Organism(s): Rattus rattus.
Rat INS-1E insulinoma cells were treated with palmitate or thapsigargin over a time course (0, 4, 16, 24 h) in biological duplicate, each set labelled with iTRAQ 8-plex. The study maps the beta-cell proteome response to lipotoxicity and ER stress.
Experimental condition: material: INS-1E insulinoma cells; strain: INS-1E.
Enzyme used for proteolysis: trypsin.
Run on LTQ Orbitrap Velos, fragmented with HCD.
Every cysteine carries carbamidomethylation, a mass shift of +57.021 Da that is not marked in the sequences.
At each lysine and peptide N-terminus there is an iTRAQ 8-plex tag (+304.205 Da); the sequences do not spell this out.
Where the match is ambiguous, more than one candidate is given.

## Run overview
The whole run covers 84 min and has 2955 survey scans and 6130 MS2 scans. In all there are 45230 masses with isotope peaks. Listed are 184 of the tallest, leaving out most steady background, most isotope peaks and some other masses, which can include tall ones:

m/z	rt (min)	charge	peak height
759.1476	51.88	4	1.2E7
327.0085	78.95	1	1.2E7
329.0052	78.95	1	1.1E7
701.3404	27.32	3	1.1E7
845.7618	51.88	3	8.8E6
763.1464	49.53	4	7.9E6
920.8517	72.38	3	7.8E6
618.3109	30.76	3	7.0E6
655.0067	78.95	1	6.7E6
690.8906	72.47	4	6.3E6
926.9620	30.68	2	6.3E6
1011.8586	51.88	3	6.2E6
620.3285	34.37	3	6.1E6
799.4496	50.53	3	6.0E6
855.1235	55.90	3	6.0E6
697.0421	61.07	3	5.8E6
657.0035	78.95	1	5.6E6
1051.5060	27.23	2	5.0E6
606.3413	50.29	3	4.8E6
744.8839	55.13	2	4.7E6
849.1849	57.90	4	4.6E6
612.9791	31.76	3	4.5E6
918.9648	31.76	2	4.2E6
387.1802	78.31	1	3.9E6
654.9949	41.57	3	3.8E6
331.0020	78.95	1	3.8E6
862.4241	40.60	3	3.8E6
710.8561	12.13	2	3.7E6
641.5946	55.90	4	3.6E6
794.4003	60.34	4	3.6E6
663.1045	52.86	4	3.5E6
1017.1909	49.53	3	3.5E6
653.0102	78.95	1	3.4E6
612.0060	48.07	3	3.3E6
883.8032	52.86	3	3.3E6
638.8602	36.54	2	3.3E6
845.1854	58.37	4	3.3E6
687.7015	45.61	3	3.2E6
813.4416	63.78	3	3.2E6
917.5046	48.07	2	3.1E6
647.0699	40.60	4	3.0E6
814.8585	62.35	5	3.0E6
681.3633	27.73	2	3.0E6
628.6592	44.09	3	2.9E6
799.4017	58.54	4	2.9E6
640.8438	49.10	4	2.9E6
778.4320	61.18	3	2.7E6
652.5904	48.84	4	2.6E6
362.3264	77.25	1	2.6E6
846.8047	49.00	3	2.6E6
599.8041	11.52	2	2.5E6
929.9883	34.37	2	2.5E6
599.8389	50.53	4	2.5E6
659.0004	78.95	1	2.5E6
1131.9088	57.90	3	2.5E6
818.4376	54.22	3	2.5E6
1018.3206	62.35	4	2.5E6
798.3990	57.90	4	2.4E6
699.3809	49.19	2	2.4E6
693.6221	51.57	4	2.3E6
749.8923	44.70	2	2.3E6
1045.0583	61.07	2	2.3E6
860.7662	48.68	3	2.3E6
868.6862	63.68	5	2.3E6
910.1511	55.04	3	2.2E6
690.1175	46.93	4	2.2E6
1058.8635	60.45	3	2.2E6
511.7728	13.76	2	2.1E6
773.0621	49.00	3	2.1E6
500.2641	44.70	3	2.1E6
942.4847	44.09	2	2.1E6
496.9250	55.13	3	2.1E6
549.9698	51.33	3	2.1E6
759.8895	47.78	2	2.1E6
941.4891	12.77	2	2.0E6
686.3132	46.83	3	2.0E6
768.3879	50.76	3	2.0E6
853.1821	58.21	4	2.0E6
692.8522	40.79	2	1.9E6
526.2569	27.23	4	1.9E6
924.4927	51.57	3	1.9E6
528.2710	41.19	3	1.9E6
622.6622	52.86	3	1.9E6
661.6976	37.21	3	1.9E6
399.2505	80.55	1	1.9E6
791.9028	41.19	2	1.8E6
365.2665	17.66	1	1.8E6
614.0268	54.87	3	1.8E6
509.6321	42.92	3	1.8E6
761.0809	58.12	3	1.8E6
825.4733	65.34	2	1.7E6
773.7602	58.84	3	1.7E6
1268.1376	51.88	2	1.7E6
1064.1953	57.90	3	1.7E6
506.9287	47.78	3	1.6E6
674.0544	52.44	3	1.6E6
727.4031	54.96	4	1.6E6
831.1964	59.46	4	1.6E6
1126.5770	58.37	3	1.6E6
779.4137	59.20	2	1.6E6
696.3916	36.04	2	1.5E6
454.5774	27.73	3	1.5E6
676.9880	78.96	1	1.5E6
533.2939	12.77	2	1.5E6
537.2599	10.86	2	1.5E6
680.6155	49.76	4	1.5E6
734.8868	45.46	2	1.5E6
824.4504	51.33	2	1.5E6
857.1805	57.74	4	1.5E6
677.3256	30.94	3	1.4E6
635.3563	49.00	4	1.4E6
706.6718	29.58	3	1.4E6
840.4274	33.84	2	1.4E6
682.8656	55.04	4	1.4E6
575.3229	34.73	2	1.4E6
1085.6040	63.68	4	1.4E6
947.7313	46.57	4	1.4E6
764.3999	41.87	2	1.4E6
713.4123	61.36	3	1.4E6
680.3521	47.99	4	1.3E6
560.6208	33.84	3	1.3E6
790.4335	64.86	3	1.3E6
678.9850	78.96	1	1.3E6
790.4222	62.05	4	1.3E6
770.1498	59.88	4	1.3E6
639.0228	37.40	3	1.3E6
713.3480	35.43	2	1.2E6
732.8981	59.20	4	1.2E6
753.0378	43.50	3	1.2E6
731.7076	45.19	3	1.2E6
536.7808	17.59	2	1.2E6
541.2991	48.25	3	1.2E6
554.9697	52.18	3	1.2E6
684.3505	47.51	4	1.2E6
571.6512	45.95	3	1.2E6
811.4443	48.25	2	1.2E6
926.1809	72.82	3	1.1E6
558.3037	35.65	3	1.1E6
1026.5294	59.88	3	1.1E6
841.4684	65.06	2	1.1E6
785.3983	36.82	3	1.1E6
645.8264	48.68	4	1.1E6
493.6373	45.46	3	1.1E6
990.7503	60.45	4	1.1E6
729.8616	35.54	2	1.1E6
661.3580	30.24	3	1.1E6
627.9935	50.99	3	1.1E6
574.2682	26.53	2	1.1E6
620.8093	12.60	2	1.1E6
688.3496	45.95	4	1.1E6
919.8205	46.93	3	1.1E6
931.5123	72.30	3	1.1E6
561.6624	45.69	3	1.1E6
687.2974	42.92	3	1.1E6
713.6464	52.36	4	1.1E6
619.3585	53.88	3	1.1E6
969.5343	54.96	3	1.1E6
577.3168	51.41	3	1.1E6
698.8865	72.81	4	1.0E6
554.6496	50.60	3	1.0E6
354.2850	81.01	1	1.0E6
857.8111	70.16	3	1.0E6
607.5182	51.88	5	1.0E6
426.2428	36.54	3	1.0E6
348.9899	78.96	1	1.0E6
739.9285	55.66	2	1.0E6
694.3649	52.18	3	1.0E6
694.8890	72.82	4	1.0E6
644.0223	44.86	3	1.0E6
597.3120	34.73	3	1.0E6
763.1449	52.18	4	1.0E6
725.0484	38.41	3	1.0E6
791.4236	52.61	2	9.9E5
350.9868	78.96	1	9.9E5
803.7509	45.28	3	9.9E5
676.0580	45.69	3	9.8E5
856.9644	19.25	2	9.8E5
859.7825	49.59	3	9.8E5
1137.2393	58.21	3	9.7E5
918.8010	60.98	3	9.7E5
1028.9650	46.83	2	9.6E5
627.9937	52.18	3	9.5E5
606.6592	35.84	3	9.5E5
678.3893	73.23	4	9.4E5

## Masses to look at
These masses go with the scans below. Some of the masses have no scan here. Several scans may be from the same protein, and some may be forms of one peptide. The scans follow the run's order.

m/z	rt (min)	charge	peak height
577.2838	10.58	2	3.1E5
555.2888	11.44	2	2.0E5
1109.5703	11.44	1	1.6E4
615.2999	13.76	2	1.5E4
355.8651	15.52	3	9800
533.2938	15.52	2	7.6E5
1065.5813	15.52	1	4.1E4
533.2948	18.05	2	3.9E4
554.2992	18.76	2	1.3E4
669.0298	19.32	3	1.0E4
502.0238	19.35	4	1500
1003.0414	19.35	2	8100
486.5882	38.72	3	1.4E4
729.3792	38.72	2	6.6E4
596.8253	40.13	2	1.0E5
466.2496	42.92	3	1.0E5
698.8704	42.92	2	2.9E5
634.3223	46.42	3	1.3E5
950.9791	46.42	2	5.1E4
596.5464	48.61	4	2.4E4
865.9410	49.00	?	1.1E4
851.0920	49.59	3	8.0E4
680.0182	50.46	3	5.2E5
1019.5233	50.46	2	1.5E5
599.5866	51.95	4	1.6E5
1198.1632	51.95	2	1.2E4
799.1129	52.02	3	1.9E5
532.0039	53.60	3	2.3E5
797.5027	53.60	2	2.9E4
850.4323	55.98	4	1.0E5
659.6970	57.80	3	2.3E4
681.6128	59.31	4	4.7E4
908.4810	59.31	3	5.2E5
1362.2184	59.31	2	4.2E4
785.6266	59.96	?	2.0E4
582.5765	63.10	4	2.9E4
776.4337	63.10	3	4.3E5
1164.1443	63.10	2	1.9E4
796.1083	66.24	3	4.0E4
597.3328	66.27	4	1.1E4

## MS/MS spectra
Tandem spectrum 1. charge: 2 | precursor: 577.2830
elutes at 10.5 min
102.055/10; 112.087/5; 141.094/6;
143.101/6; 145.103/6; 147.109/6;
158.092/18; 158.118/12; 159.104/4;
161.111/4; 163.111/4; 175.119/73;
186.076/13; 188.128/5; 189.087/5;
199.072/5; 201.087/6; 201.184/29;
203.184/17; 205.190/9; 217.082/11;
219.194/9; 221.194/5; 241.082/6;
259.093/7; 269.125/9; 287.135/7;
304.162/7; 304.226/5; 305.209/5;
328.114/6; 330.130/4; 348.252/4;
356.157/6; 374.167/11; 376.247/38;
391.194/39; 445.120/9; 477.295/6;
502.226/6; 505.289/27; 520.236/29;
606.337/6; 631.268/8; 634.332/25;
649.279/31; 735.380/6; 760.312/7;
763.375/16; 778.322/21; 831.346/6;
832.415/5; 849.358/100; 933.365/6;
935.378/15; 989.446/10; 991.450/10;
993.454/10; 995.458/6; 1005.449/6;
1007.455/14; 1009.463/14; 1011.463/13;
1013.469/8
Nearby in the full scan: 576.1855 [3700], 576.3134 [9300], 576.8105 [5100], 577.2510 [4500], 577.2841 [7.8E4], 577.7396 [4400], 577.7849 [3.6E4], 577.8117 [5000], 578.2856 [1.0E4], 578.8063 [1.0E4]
Sequence: AEEESER (prob. 0.99)
Protein: Asparagine synthetase [glutamine-hydrolyzing] (Asns, P49088, Rattus norvegicus)
Matched peaks: immonium E at 102.06, immonium R-NH3 at 112.09, y1-NH3 at 158.09, y1 at 175.12, internal ES-CO at 189.09, internal ES-H2O at 199.07, internal ES at 217.08, internal EE-H2O at 241.08, internal EE at 259.09, y2-NH3 at 287.14, y2 at 304.16, intact tag at 305.21, a1 at 348.25, y3-NH3 at 374.17, b1 at 376.25, y3 at 391.19, a2 at 477.30, y4-H2O at 502.23, b2 at 505.29, y4 at 520.24, a3 at 606.34, y5-H2O at 631.27, b3 at 634.33, y5 at 649.28, a4 at 735.38, y6-H2O at 760.31, b4 at 763.38, y6 at 778.32

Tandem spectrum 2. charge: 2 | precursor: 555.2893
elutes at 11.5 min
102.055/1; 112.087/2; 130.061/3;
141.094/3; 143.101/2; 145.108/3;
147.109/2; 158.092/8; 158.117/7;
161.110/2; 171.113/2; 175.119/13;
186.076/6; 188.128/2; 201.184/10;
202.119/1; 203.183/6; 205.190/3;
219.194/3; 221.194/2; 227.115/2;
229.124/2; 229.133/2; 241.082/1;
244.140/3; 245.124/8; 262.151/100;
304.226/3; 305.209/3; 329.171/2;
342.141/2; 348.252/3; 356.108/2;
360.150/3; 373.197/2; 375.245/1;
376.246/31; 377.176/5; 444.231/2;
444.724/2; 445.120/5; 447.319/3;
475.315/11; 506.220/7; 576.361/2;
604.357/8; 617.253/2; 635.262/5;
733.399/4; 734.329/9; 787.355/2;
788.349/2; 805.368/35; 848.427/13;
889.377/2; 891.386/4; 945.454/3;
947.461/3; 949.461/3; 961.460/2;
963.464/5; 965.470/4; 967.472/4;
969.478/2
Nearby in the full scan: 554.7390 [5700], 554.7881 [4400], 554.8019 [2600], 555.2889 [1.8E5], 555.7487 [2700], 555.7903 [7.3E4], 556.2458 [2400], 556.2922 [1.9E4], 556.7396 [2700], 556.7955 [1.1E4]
Sequence: AVEEDSR (prob. 0.99)
Protein: Dual E2 ubiquitin-conjugating enzyme/E3 ubiquitin-protein ligase BIRC6 (Birc6, A0A0G2JZ53, Rattus norvegicus)
Matched peaks: immonium E at 102.06, immonium R-NH3 at 112.09, y1-NH3 at 158.09, y1 at 175.12, y2-H2O at 244.14, y2-NH3 at 245.12, y2 at 262.15, intact tag at 305.21, a1 at 348.25, y3-NH3 at 360.15, b1 at 376.25, y3 at 377.18, a2 at 447.32, b2 at 475.32, y4 at 506.22, a3 at 576.36, b3 at 604.36, y5-H2O at 617.25, y5 at 635.26, b4 at 733.40, y6 at 734.33, b5 at 848.43

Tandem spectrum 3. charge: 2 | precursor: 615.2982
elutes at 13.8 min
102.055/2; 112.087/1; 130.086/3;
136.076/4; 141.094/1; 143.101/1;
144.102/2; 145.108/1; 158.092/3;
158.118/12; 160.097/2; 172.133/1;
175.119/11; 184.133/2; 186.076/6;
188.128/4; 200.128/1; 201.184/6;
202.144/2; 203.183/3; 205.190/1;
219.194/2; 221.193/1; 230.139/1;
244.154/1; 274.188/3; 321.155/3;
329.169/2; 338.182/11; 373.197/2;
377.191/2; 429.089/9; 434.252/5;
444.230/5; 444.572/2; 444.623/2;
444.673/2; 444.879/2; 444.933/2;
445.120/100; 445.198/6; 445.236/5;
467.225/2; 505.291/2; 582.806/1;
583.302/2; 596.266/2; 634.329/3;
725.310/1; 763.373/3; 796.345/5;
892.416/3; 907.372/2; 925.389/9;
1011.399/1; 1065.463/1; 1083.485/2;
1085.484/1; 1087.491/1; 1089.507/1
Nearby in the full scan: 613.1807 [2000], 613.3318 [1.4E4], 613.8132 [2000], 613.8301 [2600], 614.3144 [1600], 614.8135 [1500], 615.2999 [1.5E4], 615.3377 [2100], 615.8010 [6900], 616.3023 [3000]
Sequence: EAEEEYR (prob. 0.99)
Protein: LUC7-like (Luc7l1, G3V9R0, Rattus norvegicus)
Matched peaks: immonium E at 102.06, immonium R-NH3 at 112.09, immonium Y at 136.08, y1-NH3 at 158.09, y1 at 175.12, y2-NH3 at 321.16, y2 at 338.18, b1 at 434.25, y3 at 467.23, b2 at 505.29, y4 at 596.27, b3 at 634.33, y5 at 725.31, b4 at 763.37, y6 at 796.35, b5 at 892.42

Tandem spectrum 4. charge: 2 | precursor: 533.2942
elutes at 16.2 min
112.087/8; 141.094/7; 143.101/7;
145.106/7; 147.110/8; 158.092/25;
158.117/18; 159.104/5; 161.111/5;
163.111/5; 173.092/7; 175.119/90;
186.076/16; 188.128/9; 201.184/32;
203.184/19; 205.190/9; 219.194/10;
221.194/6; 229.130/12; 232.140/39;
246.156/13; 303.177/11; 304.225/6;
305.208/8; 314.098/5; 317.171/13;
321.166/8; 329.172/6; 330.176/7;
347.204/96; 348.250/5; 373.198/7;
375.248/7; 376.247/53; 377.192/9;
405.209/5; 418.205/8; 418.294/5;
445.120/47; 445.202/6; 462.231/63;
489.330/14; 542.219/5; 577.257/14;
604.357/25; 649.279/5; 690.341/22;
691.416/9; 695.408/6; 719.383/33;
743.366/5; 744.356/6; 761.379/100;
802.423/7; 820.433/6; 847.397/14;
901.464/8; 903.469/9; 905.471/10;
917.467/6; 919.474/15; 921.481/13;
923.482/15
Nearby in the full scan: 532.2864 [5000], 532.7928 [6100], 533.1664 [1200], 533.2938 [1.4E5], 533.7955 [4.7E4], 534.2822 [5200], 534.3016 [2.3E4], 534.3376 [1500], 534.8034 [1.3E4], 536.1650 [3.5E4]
Sequence: ALDDTAR (prob. 0.99)
Protein: Lamin-B1 (Lmnb1, P70615, Rattus norvegicus)
Matched peaks: immonium R-NH3 at 112.09, y1-NH3 at 158.09, internal TA at 173.09, y1 at 175.12, y2-NH3 at 229.13, y2 at 246.16, intact tag at 305.21, y3-NH3 at 330.18, y3 at 347.20, a1 at 348.25, b1 at 376.25, y4-NH3 at 445.20, y4 at 462.23, b2 at 489.33, y5 at 577.26, b3 at 604.36, y6 at 690.34, b4 at 719.38, b5-H2O at 802.42, b5 at 820.43

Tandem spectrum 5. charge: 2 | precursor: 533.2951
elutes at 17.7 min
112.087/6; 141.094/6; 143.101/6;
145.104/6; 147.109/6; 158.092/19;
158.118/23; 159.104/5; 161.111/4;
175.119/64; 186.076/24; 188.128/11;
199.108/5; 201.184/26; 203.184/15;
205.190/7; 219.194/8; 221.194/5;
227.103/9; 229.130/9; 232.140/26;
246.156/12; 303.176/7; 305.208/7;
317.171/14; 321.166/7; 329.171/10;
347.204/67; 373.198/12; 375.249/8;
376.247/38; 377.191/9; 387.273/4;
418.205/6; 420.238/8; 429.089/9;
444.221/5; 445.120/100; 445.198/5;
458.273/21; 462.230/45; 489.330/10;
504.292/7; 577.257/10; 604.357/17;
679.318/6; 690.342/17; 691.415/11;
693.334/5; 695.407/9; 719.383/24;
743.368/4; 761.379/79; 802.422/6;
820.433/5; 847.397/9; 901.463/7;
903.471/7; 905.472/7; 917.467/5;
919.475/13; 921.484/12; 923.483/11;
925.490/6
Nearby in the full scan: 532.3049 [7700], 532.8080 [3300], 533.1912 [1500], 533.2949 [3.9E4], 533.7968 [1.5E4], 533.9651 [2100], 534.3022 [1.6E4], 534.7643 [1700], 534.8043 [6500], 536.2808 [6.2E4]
Same precursor as scan 4, but 2 min later. Shared peaks include that scan's b4, b5, y1, y2, y3, y4, y5 and y6.
Sequence: ALDDTAR (prob. 0.99)
Protein: Lamin-B1 (Lmnb1, P70615, Rattus norvegicus)
Matched peaks: immonium R-NH3 at 112.09, y1-NH3 at 158.09, y1 at 175.12, y2-NH3 at 229.13, y2 at 246.16, intact tag at 305.21, y3 at 347.20, b1 at 376.25, y4-H2O at 444.22, y4-NH3 at 445.20, y4 at 462.23, b2 at 489.33, y5 at 577.26, b3 at 604.36, y6 at 690.34, b4 at 719.38, b5-H2O at 802.42, b5 at 820.43

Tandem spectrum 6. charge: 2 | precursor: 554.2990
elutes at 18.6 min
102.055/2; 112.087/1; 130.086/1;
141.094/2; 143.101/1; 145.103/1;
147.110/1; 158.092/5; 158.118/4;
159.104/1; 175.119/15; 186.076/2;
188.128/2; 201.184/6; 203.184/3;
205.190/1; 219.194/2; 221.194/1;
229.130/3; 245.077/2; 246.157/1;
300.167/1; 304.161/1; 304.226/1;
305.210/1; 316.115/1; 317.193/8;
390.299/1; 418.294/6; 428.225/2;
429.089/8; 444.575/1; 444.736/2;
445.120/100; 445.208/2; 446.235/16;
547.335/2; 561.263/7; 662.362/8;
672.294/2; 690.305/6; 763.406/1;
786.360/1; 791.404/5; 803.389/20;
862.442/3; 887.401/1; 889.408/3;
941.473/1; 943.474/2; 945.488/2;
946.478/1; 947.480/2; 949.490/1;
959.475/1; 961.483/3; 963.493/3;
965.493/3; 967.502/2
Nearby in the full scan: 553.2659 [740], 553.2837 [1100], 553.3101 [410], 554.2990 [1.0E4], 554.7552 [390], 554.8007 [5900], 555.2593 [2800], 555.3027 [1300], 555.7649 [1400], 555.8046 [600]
Sequence: LEDEAAR (prob. 0.99)
Protein: Intersectin 2 (Itsn2, A0A8I6A8K6, Rattus norvegicus)
Matched peaks: immonium E at 102.06, immonium R-NH3 at 112.09, y1-NH3 at 158.09, y1 at 175.12, y2-NH3 at 229.13, y2 at 246.16, y3-NH3 at 300.17, intact tag at 305.21, internal DEA at 316.12, y3 at 317.19, a1 at 390.30, b1 at 418.29, y4-H2O at 428.23, y4 at 446.24, b2 at 547.34, y5 at 561.26, b3 at 662.36, y6-H2O at 672.29, y6 at 690.31, a4 at 763.41, b4 at 791.40, b5 at 862.44

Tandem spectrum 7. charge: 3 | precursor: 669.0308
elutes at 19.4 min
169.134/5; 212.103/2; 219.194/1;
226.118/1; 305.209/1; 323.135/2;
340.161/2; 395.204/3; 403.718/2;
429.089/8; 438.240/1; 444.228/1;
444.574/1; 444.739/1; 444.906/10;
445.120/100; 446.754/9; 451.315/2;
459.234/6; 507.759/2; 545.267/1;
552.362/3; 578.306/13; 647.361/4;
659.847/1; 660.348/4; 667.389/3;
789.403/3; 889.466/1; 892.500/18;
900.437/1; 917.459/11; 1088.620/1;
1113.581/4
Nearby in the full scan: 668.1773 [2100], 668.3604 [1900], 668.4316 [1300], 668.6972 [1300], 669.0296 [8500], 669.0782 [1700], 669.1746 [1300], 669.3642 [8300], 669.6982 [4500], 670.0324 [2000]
Sequence: TGDPNQPVPQDTK (prob. 0.99)
Protein: Neuroligin-2 (Nlgn2, Q62888, Rattus norvegicus) (or a close relative)
Matched peaks: intact tag at 305.21, internal PNQ at 340.16, y5-NH3^2+ at 438.24, y5^2+ at 446.75, y1 at 451.32, y2 at 552.36, b3 at 578.31, y3 at 667.39, b5 at 789.40, a6 at 889.47, y5 at 892.50, b6-NH3 at 900.44, b6 at 917.46, y7 at 1088.62, b8 at 1113.58

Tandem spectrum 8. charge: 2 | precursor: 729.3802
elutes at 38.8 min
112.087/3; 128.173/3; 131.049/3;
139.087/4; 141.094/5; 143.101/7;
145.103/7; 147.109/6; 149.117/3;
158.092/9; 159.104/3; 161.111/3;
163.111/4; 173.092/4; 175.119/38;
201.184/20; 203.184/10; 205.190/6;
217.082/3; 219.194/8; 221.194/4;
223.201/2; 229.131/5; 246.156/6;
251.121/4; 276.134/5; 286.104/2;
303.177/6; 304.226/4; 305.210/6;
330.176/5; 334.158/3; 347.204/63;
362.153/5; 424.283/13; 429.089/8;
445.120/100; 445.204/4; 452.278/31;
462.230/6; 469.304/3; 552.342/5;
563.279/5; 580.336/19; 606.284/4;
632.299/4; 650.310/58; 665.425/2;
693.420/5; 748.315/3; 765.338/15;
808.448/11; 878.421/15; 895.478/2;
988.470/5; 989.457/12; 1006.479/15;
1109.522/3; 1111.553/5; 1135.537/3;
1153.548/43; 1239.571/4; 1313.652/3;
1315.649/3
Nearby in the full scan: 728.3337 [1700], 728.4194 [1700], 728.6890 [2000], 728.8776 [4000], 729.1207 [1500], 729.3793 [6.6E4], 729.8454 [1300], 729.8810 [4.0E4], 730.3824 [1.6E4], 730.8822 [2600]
Sequence: FQLDSTDTAR (prob. 0.99)
Protein: Cytosolic iron-sulfur assembly component 3 (Ciao3, Q5BK18, Rattus norvegicus)
Matched peaks: immonium R-NH3 at 112.09, y1-NH3 at 158.09, internal TA at 173.09, y1 at 175.12, internal TD at 217.08, y2-NH3 at 229.13, y2 at 246.16, intact tag at 305.21, y3-NH3 at 330.18, y3 at 347.20, a1 at 424.28, y4-NH3 at 445.20, b1 at 452.28, y4 at 462.23, a2 at 552.34, y5 at 563.28, b2 at 580.34, y6-H2O at 632.30, y6 at 650.31, a3 at 665.43, b3 at 693.42, y7-NH3 at 748.32, y7 at 765.34, b4 at 808.45, y8 at 878.42, b5 at 895.48, y9-H2O at 988.47, y9-NH3 at 989.46, y9 at 1006.48, b7 at 1111.55

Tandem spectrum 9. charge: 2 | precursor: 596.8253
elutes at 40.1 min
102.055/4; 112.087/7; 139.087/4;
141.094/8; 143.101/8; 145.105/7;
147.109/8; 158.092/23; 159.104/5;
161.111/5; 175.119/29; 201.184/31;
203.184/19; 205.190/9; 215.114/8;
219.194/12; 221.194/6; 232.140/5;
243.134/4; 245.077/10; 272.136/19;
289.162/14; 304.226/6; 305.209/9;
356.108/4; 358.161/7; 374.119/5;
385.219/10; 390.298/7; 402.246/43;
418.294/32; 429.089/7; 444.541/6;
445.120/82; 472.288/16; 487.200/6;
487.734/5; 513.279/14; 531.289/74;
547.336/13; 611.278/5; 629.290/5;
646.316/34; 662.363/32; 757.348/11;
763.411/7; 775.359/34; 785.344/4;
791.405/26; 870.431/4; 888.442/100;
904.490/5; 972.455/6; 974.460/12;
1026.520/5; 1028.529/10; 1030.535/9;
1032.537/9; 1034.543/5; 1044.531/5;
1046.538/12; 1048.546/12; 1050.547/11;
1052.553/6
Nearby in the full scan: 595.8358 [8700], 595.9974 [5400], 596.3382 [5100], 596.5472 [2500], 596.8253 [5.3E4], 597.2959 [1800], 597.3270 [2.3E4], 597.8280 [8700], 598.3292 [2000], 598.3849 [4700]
Sequence: LEDELGGR (prob. 0.85); else LEDELNR (prob. 0.15)
Protein: Vacuolar protein sorting-associated protein 16 homolog (Vps16, A6HQ90, Rattus norvegicus)
Matched peaks for the first candidate: immonium E at 102.06, immonium R-NH3 at 112.09, y1-NH3 at 158.09, y1 at 175.12, y2-NH3 at 215.11, y2 at 232.14, internal EL at 243.13, internal ED at 245.08, y3-NH3 at 272.14, y3 at 289.16, intact tag at 305.21, internal EDE-H2O at 356.11, internal DEL at 358.16, internal EDE at 374.12, y4-NH3 at 385.22, a1 at 390.30, y4 at 402.25, b1 at 418.29, internal EDEL at 487.20, y5-H2O at 513.28, y5 at 531.29, b2 at 547.34, y6-NH3 at 629.29, y6 at 646.32, b3 at 662.36, y7-H2O at 757.35, a4 at 763.41, y7 at 775.36, b4 at 791.41, b5 at 904.49

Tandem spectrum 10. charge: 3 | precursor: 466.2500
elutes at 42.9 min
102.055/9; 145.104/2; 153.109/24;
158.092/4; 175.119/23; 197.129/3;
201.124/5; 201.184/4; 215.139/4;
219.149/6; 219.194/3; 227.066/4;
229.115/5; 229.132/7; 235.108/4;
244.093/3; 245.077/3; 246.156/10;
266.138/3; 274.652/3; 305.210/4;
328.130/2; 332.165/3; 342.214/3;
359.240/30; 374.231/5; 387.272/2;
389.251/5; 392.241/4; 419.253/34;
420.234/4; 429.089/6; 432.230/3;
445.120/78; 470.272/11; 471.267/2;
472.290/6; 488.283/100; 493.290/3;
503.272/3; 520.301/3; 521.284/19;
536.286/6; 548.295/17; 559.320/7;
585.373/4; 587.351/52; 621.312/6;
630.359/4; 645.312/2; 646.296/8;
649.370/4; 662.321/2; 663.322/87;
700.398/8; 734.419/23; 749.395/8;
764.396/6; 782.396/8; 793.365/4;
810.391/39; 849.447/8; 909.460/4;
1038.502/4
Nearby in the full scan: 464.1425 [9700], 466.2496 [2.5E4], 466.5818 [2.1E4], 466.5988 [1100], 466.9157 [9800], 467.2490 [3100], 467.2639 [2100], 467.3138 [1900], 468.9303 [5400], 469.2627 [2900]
Sequence: NEDFVEIAR (prob. 0.99)
Protein: Synaptojanin-1 (Synj1, Q62910, Rattus norvegicus)
Matched peaks: immonium E at 102.06, y1-NH3 at 158.09, y1 at 175.12, internal VE-CO at 201.12, internal ED-H2O at 227.07, internal VE at 229.12, y2-NH3 at 229.13, internal ED at 245.08, y2 at 246.16, intact tag at 305.21, y3-NH3 at 342.21, y3 at 359.24, b1 at 419.25, y4-H2O at 470.27, y4-H2O isotope at 471.27, y4 at 488.28, a2 at 520.30, b2 at 548.30, y5 at 587.35, b3-H2O at 645.31, b3-NH3 at 646.30, b3 at 663.32, y6 at 734.42, a4 at 782.40, b4-NH3 at 793.37, b4 at 810.39, y7 at 849.45, b5 at 909.46, b6 at 1038.50

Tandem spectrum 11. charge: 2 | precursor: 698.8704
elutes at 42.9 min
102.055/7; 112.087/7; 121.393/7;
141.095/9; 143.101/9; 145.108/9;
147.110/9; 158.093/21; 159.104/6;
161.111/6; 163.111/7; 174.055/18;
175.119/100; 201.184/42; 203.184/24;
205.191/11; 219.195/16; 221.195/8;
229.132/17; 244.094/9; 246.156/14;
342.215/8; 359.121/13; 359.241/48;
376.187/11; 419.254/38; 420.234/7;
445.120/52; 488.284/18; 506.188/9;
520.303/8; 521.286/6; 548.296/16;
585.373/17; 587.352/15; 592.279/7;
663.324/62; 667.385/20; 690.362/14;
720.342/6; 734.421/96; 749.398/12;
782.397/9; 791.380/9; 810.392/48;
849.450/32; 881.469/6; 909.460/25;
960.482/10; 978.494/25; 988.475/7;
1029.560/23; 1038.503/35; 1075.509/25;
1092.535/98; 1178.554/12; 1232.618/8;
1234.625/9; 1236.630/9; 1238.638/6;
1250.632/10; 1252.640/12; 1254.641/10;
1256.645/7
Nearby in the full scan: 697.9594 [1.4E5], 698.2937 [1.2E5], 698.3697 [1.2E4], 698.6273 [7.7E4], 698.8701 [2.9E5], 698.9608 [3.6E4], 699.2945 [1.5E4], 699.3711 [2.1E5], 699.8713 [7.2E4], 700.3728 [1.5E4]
Same neutral mass as scan 10, at another charge and at about the same time. Shared peaks include that scan's b6, y1, y2, y3, y4, y5, y6 and y7.
Sequence: NEDFVEIAR (prob. 0.99)
Protein: Synaptojanin-1 (Synj1, Q62910, Rattus norvegicus)
Matched peaks: immonium E at 102.06, immonium R-NH3 at 112.09, y1-NH3 at 158.09, y1 at 175.12, y2-NH3 at 229.13, y2 at 246.16, y3-NH3 at 342.22, y3 at 359.24, internal FVE at 376.19, b1 at 419.25, y4 at 488.28, a2 at 520.30, b2 at 548.30, y5 at 587.35, b3 at 663.32, p-NH3^2+ at 690.36, y6 at 734.42, a4 at 782.40, b4 at 810.39, y7 at 849.45, a5 at 881.47, b5 at 909.46, y8-H2O at 960.48, y8 at 978.49, b6 at 1038.50

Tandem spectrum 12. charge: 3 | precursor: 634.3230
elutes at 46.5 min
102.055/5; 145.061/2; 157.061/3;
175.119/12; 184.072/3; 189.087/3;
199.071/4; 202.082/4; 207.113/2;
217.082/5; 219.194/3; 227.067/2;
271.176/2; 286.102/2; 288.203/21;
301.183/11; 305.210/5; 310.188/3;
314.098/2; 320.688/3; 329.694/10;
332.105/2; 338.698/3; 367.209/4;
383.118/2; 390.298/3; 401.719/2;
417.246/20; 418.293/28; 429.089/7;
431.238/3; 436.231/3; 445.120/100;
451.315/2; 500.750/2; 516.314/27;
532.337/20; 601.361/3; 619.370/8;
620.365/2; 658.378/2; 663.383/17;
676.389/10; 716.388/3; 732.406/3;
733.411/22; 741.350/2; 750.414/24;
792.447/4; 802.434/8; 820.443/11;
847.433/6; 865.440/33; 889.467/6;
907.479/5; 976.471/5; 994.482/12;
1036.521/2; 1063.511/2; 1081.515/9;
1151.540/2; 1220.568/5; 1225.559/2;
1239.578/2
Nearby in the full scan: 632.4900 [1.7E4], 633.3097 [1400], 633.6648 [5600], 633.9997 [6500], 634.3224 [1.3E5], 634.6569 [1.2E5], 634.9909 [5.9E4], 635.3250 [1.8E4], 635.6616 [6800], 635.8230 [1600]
Sequence: LNSGGSSEDSFVEIR (prob. 0.99)
Protein: Optineurin (Optn, Q8R5M4, Rattus norvegicus)
Matched peaks: immonium E at 102.06, internal SG at 145.06, y1 at 175.12, internal NS-H2O at 184.07, internal SE-CO at 189.09, internal SE-H2O at 199.07, internal NS at 202.08, internal SE at 217.08, y2-NH3 at 271.18, y2 at 288.20, intact tag at 305.21, internal SED-H2O at 314.10, internal SED at 332.11, a1 at 390.30, y3 at 417.25, b1 at 418.29, y4 at 516.31, b2 at 532.34, b3-H2O at 601.36, b3 at 619.37, b3 isotope at 620.37, b4-H2O at 658.38, y5 at 663.38, b4 at 676.39, b5-NH3 at 716.39, y6-H2O at 732.41, b5 at 733.41, y6 at 750.41, a6 at 792.45, b6-H2O at 802.43, b6 at 820.44, y7-H2O at 847.43, y7 at 865.44, b7-H2O at 889.47, b7 at 907.48, y8-H2O at 976.47, y8 at 994.48, b8 at 1036.52, y9-H2O at 1063.51, y9 at 1081.52, b9 at 1151.54, b10-H2O at 1220.57, y11 at 1225.56

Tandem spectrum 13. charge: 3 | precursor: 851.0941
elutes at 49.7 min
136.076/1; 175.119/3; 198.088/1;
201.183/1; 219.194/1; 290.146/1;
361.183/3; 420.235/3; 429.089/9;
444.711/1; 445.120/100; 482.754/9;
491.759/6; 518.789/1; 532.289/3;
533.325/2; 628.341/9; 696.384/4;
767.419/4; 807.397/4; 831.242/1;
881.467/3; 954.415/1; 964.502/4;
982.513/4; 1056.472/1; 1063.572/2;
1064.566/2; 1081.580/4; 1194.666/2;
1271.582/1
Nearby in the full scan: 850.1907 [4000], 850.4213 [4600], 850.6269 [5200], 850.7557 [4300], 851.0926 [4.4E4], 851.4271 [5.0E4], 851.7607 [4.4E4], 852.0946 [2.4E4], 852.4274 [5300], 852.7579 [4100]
Sequence: DLYANTVLSGGTTM[+15.9949]YP[+15.9949]GIADR (prob. 0.45); else something else (prob. 0.55)
Protein: Actin, cytoplasmic 1 (Actb, P60711, Rattus norvegicus) (or a close relative), if the peptide is right
Matched peaks: immonium Y at 136.08, y1 at 175.12, y2 at 290.15, y3 at 361.18, b1 at 420.24, b2 at 533.33, b3 at 696.38, b4 at 767.42, y7 at 807.40, b5 at 881.47, b6-H2O at 964.50, b6 at 982.51, b7-H2O at 1063.57, b7-NH3 at 1064.57, b7 at 1081.58, b8 at 1194.67

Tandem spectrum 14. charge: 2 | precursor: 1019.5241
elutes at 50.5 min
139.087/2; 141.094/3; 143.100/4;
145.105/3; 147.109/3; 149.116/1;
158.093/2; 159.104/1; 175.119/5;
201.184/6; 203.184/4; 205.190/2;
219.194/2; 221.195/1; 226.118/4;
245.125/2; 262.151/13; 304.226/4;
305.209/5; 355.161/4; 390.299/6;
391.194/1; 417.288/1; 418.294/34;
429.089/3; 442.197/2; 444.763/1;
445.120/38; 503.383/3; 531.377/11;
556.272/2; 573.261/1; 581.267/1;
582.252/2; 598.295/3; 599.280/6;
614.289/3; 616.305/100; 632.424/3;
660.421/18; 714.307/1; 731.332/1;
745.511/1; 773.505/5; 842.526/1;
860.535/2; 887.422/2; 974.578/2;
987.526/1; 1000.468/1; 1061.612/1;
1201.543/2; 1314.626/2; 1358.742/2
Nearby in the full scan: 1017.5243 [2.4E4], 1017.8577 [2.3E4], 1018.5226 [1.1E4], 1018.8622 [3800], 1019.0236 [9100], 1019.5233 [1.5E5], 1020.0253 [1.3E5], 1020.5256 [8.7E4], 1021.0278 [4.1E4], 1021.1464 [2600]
Sequence: LLELSNSM[+15.9949]VDPQESR (prob. 0.99)
Protein: GPRIN family member 3 (Gprin3, A0ABK0LZG4, Rattus norvegicus)
Matched peaks: y1-NH3 at 158.09, y1 at 175.12, internal PQ at 226.12, y2-NH3 at 245.13, y2 at 262.15, intact tag at 305.21, internal PQE at 355.16, a1 at 390.30, y3 at 391.19, b1 at 418.29, internal PQES at 442.20, a2 at 503.38, b2 at 531.38, y5-H2O at 598.30, y5-NH3 at 599.28, y5 at 616.31, a3 at 632.42, b3 at 660.42, y6-NH3 at 714.31, y6 at 731.33, a4 at 745.51, b4 at 773.51, b5-H2O at 842.53, b5 at 860.54, b6 at 974.58, p-CH4SO^2+ at 987.53, y9-CH4SO at 1000.47, b7 at 1061.61, y11-CH4SO at 1201.54, y12-CH4SO at 1314.63, b10-CH4SO at 1358.74

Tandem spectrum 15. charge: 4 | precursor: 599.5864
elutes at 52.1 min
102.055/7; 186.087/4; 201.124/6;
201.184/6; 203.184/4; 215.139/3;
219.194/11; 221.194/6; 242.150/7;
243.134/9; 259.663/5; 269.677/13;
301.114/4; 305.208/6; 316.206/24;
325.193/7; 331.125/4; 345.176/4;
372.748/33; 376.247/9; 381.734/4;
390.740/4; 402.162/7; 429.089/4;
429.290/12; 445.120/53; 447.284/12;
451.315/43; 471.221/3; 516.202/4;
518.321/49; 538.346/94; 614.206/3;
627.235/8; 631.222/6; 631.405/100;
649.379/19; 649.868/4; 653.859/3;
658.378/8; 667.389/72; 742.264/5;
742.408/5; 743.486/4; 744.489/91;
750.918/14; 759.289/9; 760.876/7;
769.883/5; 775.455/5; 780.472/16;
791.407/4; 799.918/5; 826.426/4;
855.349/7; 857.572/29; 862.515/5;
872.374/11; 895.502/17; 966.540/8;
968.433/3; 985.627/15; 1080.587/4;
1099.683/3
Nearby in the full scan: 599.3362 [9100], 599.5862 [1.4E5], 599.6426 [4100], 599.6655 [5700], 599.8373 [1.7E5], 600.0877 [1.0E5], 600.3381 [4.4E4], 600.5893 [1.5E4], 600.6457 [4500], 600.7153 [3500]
Sequence: AAALLLQNDTNADIESK (prob. 0.99)
Protein: Ankyrin-3 (Ank3, O70511, Rattus norvegicus)
Matched peaks: immonium E at 102.06, internal NA at 186.09, internal IE-CO at 215.14, internal LQ at 242.15, internal IE at 243.13, y2^2+ at 269.68, internal NAD at 301.11, intact tag at 305.21, y3-H2O^2+ at 325.19, internal NDT at 331.13, b1 at 376.25, y4-H2O^2+ at 381.73, y4^2+ at 390.74, internal DTNA at 402.16, b2 at 447.28, y1 at 451.32, internal LQND at 471.22, b3 at 518.32, y2 at 538.35, b4 at 631.41, y3-H2O at 649.38, y3 at 667.39, b5 at 744.49, y11-H2O^2+ at 760.88, y11^2+ at 769.88, y4 at 780.47, y12^2+ at 826.43, b6 at 857.57, y5 at 895.50, y6 at 966.54, b7 at 985.63, y7 at 1080.59, b8 at 1099.68

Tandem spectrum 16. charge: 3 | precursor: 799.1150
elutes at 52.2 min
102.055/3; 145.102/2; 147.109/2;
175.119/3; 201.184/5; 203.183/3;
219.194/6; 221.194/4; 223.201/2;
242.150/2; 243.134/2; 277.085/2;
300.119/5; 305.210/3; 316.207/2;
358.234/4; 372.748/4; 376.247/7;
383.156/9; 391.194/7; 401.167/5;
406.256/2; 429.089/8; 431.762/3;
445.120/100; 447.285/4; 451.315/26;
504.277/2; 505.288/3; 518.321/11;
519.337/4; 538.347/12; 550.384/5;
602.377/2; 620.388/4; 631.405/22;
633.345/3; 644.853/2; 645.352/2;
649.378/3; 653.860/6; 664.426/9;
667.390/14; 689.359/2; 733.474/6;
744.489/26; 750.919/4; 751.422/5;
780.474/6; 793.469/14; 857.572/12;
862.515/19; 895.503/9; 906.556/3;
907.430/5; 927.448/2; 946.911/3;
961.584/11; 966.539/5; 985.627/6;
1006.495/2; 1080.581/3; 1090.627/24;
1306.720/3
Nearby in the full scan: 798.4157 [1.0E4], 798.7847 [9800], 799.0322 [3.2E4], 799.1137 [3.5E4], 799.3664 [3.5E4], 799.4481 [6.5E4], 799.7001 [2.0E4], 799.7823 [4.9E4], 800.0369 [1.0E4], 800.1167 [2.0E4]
The same neutral mass as scan 15, at another charge and at about the same time. Recurring here: that scan's b7, y1, y2, y3, y4, y5, y6 and y7.
Sequence: AAALLLQNDTNADIESK (prob. 0.99)
Protein: Ankyrin-3 (Ank3, O70511, Rattus norvegicus)
Matched peaks: immonium E at 102.06, intact tag at 305.21, b1 at 376.25, b2 at 447.29, y1 at 451.32, b3 at 518.32, y2 at 538.35, b4 at 631.41, y3-H2O at 649.38, y3 at 667.39, b5 at 744.49, y4 at 780.47, b6 at 857.57, y5 at 895.50, y6 at 966.54, b7 at 985.63, y7 at 1080.58

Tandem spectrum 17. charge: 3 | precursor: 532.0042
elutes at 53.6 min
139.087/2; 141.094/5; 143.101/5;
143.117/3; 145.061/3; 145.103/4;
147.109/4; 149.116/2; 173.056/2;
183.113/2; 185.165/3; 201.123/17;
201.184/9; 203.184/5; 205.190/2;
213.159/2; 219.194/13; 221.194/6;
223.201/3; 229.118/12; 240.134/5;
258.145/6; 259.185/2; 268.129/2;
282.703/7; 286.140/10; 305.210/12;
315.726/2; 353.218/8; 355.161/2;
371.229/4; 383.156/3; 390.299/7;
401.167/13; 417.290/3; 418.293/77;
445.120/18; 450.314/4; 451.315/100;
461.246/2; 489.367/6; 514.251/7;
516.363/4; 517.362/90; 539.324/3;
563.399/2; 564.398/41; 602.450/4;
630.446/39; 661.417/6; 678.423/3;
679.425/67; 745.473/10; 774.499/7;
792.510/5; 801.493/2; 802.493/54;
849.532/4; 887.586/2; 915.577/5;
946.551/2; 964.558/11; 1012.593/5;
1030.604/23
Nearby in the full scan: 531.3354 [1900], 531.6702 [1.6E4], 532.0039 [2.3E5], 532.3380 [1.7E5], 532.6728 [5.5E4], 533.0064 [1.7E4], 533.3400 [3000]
Sequence: IVLN[+0.9840]GIDLK (prob. 0.99)
Protein: UDP-N-acetylglucosamine--peptide N-acetylglucosaminyltransferase 110 kDa subunit (Ogt, P56558, Rattus norvegicus)
Matched peaks: internal N[+0.9840]G-CO at 145.06, internal N[+0.9840]G at 173.06, internal VL-CO at 185.17, internal LN[+0.9840]-CO at 201.12, internal VL at 213.16, internal LN[+0.9840] at 229.12, y2^2+ at 282.70, internal LN[+0.9840]G at 286.14, intact tag at 305.21, a1 at 390.30, internal N[+0.9840]GID at 401.17, b1 at 418.29, y1 at 451.32, a2 at 489.37, b2 at 517.36, y7^2+ at 539.32, y2 at 564.40, a3 at 602.45, b3 at 630.45, y3-H2O at 661.42, y3 at 679.43, b4 at 745.47, y4-H2O at 774.50, y4 at 792.51, b5 at 802.49, y5 at 849.53, a6 at 887.59, b6 at 915.58, y6-H2O at 946.55, y6 at 964.56, b7-H2O at 1012.59, b7 at 1030.60

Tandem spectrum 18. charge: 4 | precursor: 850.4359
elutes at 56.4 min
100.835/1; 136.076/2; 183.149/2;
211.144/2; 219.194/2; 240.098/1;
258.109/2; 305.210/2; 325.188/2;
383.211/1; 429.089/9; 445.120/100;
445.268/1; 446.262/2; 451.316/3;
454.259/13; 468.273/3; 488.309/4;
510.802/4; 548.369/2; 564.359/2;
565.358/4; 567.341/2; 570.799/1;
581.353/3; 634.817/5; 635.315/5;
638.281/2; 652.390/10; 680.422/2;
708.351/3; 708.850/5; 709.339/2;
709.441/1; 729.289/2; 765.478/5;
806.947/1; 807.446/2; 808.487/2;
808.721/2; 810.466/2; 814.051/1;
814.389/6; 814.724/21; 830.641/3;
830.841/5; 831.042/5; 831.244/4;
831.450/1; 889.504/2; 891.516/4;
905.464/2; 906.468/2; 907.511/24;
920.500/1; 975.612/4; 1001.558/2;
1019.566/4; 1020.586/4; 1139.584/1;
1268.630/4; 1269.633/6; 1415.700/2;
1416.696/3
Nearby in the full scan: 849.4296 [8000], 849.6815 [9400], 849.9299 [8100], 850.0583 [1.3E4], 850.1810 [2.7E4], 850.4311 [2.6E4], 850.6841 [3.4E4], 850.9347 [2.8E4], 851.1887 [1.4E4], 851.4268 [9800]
Sequence: no reliable match

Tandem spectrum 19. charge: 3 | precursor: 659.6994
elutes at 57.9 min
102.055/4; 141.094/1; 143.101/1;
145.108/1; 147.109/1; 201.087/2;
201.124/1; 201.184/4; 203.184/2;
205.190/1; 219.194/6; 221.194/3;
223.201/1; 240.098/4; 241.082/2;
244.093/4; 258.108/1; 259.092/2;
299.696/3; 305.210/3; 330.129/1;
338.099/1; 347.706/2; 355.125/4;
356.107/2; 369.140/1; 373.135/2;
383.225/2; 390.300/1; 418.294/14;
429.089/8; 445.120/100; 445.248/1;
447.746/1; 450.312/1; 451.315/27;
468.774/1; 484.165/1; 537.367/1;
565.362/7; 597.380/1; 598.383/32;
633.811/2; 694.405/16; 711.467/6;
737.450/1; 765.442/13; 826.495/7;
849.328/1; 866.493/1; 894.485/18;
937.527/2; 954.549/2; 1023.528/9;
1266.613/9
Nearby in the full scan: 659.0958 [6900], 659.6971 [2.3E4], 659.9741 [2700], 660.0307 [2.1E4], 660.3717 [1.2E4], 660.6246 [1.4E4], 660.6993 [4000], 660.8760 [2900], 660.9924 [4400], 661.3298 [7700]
Sequence: LFEAEEQDLFK (prob. 0.99)
Protein: EH domain-containing protein 1 (Ehd1, Q641Z6, Rattus norvegicus) (or a close relative)
Matched peaks: immonium E at 102.06, internal EA at 201.09, internal EQ-H2O at 240.10, internal EE-H2O at 241.08, internal QD at 244.09, internal EQ at 258.11, internal EE at 259.09, y2^2+ at 299.70, intact tag at 305.21, internal EAE at 330.13, internal EQD-H2O at 355.13, internal EQD at 373.14, a1 at 390.30, b1 at 418.29, y1 at 451.32, y5-H2O^2+ at 468.77, a2 at 537.37, b2 at 565.36, y2 at 598.38, b3 at 694.41, y3 at 711.47, a4 at 737.45, b4 at 765.44, y4 at 826.50, a5 at 866.49, b5 at 894.49, y5-NH3 at 937.53, y5 at 954.55, b6 at 1023.53, b8 at 1266.61

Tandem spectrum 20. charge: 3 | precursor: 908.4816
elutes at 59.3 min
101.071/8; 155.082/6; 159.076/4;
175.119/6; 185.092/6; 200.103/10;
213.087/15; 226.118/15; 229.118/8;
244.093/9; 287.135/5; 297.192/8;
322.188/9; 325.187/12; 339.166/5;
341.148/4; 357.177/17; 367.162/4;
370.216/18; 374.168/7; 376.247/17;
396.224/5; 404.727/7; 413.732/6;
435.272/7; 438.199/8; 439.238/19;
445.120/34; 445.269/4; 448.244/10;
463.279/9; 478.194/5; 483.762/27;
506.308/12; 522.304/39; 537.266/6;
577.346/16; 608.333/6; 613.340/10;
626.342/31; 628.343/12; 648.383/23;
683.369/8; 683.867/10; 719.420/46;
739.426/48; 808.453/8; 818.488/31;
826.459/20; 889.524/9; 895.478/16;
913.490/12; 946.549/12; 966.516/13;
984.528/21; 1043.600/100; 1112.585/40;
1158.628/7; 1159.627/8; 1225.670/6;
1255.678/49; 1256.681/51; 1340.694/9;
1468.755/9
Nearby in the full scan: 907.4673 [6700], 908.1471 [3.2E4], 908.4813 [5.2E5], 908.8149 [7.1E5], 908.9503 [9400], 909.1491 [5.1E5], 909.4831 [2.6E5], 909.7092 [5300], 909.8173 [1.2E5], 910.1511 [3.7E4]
Sequence: ASYISSAQLDQPDPGAVAAAAIFR (prob. 0.99)
Protein: Triokinase/FMN cyclase (Tkfc, Q4KLZ6, Rattus norvegicus)
Matched peaks: immonium Q at 101.07, internal PG at 155.08, internal SA at 159.08, y1 at 175.12, internal PD-CO at 185.09, internal AQ at 200.10, internal PD at 213.09, internal QP at 226.12, internal LD at 229.12, internal DQ at 244.09, internal SAQ at 287.14, y2 at 322.19, internal PGAV at 325.19, internal DQP at 341.15, internal QLD at 357.18, internal PDPG at 367.16, internal SSAQ at 374.17, b1 at 376.25, internal PGAVA at 396.22, y3 at 435.27, internal QPDP at 438.20, y9^2+ at 445.27, b2 at 463.28, y4 at 506.31, y11^2+ at 522.30, internal PDPGAV at 537.27, y5 at 577.35, b3-H2O at 608.33, b3 at 626.34, y13^2+ at 628.34, y6 at 648.38, y14-H2O^2+ at 683.37, y14-NH3^2+ at 683.87, y7 at 719.42, b4 at 739.43, b5-H2O at 808.45, y8 at 818.49, b5 at 826.46, y9 at 889.52, b6-H2O at 895.48, b6 at 913.49, y10 at 946.55, b7-H2O at 966.52, b7 at 984.53, y11 at 1043.60, b8 at 1112.59, y12 at 1158.63, y12 isotope at 1159.63, b9 at 1225.67, y13 at 1255.68, y13 isotope at 1256.68, b10 at 1340.69, b11 at 1468.76

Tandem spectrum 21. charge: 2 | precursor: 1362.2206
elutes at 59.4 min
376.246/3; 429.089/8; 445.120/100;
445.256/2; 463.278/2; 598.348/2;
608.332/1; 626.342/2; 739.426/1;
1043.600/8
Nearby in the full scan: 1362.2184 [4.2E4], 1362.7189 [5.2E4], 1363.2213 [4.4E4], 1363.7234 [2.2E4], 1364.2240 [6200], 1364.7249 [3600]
Same neutral mass as scan 20, at another charge and at about the same time. Recurring here: that scan's b1, b2, b3, b4 and y11.
Sequence: ASYISSAQLDQPDPGAVAAAAIFR (prob. 0.60); else something else (prob. 0.40)
Protein: Triokinase/FMN cyclase (Tkfc, Q4KLZ6, Rattus norvegicus), if the peptide is right
Matched peaks: b1 at 376.25, b2 at 463.28, a3 at 598.35, b3-H2O at 608.33, b3 at 626.34, b4 at 739.43, y11 at 1043.60

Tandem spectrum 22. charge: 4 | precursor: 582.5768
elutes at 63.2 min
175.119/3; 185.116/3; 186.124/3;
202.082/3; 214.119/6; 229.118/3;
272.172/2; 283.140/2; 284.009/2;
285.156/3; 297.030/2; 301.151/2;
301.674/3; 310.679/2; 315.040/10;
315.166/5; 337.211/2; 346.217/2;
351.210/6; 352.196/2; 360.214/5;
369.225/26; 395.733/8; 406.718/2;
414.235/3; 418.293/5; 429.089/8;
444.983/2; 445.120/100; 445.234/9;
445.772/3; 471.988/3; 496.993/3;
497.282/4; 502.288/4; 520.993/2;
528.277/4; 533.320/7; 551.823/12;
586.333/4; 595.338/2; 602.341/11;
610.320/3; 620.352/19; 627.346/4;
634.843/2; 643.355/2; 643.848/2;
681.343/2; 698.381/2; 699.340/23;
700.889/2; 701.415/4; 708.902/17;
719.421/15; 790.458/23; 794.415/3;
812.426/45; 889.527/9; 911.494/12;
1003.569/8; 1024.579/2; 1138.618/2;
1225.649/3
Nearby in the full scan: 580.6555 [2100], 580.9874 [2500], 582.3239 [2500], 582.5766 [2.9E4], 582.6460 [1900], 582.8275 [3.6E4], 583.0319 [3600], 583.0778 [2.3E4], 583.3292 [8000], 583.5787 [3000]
Sequence: IDSVAVNVSNLVLDSQPPR (prob. 0.99)
Protein: ubiquitinyl hydrolase 1 (Otud6b, A0A1W2Q6D9, Rattus norvegicus)
Matched peaks: y1 at 175.12, y3^2+ at 185.12, internal VN-CO at 186.12, internal SN at 202.08, internal VN at 214.12, internal LD at 229.12, y2 at 272.17, internal NVS-H2O at 283.14, internal AVN at 285.16, internal NVS at 301.15, internal SNL at 315.17, y3-H2O at 351.21, y3-NH3 at 352.20, y3 at 369.23, y7^2+ at 406.72, internal VSNL at 414.24, b1 at 418.29, y4 at 497.28, b2 at 533.32, b3-H2O at 602.34, b3 at 620.35, y6 at 699.34, b4-H2O at 701.42, b4 at 719.42, b5 at 790.46, y7-H2O at 794.42, y7 at 812.43, b6 at 889.53, y8 at 911.49, b7 at 1003.57, y9 at 1024.58, y10 at 1138.62, y11 at 1225.65

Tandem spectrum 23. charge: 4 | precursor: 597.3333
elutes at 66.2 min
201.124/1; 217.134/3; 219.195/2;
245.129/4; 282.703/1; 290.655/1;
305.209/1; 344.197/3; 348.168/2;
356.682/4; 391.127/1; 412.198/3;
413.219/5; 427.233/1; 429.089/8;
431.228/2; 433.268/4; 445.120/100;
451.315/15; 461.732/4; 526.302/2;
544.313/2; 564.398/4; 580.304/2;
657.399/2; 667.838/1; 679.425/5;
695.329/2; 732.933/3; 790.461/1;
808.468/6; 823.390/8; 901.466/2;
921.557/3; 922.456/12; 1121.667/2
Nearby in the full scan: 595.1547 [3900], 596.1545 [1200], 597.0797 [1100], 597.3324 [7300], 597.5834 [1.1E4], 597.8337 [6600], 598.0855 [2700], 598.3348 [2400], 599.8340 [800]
Sequence: QM[+15.9949]DQVPFVSLIEDLK (prob. 0.99)
Protein: Kinectin 1 (Ktn1, A0A8I6A4W2, Rattus norvegicus)
Matched peaks: y2^2+ at 282.70, intact tag at 305.21, internal VPF at 344.20, internal M[+15.9949]DQ at 391.13, internal PFVS at 431.23, b1 at 433.27, y1 at 451.32, internal PFVSL at 544.31, y2 at 564.40, b2 at 580.30, internal PFVSLI at 657.40, y3 at 679.43, b3 at 695.33, y10^2+ at 732.93, y4-H2O at 790.46, y4 at 808.47, b4 at 823.39, y5 at 921.56, b5 at 922.46, y7 at 1121.67

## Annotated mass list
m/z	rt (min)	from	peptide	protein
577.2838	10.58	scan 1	AEEESER	Asns
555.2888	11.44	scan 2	AVEEDSR	Birc6
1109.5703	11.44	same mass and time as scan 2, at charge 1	AVEEDSR	Birc6
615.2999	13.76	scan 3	EAEEEYR	Luc7l1
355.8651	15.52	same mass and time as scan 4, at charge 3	ALDDTAR	Lmnb1
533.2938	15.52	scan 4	ALDDTAR	Lmnb1
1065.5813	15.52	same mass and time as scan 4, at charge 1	ALDDTAR	Lmnb1
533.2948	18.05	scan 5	ALDDTAR	Lmnb1
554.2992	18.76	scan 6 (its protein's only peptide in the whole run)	LEDEAAR	Itsn2 (rests on one peptide)
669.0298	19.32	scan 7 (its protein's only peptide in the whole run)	TGDPNQPVPQDTK	Nlgn2 (or a close relative) (rests on one peptide)
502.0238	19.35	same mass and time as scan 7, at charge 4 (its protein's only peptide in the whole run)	TGDPNQPVPQDTK	Nlgn2 (or a close relative) (rests on one peptide)
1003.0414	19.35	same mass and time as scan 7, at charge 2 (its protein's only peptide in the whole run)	TGDPNQPVPQDTK	Nlgn2 (or a close relative) (rests on one peptide)
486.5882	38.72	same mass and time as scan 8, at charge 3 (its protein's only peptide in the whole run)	FQLDSTDTAR	Ciao3 (rests on one peptide)
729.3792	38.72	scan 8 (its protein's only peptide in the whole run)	FQLDSTDTAR	Ciao3 (rests on one peptide)
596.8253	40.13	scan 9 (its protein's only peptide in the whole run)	LEDELGGR	Vps16 (rests on one peptide)
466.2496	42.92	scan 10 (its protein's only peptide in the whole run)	NEDFVEIAR	Synj1 (rests on one peptide)
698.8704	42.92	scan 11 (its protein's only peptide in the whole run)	NEDFVEIAR	Synj1 (rests on one peptide)
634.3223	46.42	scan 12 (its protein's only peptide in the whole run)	LNSGGSSEDSFVEIR	Optn (rests on one peptide)
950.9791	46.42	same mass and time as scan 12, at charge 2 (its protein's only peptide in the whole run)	LNSGGSSEDSFVEIR	Optn (rests on one peptide)
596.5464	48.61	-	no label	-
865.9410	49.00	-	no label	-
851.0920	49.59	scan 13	DLYANTVLSGGTTM[+15.9949]YP[+15.9949]GIADR (only a guess)	Actb (or a close relative), if the peptide is right
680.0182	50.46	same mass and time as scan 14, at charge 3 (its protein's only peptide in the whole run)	LLELSNSM[+15.9949]VDPQESR	Gprin3 (rests on one peptide)
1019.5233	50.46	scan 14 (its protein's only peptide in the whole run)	LLELSNSM[+15.9949]VDPQESR	Gprin3 (rests on one peptide)
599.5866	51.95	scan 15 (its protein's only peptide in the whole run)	AAALLLQNDTNADIESK	Ank3 (rests on one peptide)
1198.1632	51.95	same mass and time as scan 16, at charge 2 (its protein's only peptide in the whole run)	AAALLLQNDTNADIESK	Ank3 (rests on one peptide)
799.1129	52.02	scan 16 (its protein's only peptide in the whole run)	AAALLLQNDTNADIESK	Ank3 (rests on one peptide)
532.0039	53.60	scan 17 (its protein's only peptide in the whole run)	IVLN[+0.9840]GIDLK	Ogt (rests on one peptide)
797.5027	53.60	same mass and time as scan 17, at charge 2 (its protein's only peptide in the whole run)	IVLN[+0.9840]GIDLK	Ogt (rests on one peptide)
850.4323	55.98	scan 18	no label	-
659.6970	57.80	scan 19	LFEAEEQDLFK	Ehd1 (or a close relative)
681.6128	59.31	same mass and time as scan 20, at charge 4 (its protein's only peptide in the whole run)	ASYISSAQLDQPDPGAVAAAAIFR	Tkfc (rests on one peptide)
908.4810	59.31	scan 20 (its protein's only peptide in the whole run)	ASYISSAQLDQPDPGAVAAAAIFR	Tkfc (rests on one peptide)
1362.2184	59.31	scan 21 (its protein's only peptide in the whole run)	ASYISSAQLDQPDPGAVAAAAIFR (uncertain)	Tkfc, if the peptide is right (rests on one peptide)
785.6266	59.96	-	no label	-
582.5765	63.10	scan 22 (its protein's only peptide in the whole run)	IDSVAVNVSNLVLDSQPPR	Otud6b (rests on one peptide)
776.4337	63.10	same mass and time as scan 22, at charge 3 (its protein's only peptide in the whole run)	IDSVAVNVSNLVLDSQPPR	Otud6b (rests on one peptide)
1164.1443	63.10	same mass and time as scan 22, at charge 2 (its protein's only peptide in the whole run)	IDSVAVNVSNLVLDSQPPR	Otud6b (rests on one peptide)
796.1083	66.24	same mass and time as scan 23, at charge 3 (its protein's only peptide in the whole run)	QM[+15.9949]DQVPFVSLIEDLK	Ktn1 (rests on one peptide)
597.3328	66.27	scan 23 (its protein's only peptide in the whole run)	QM[+15.9949]DQVPFVSLIEDLK	Ktn1 (rests on one peptide)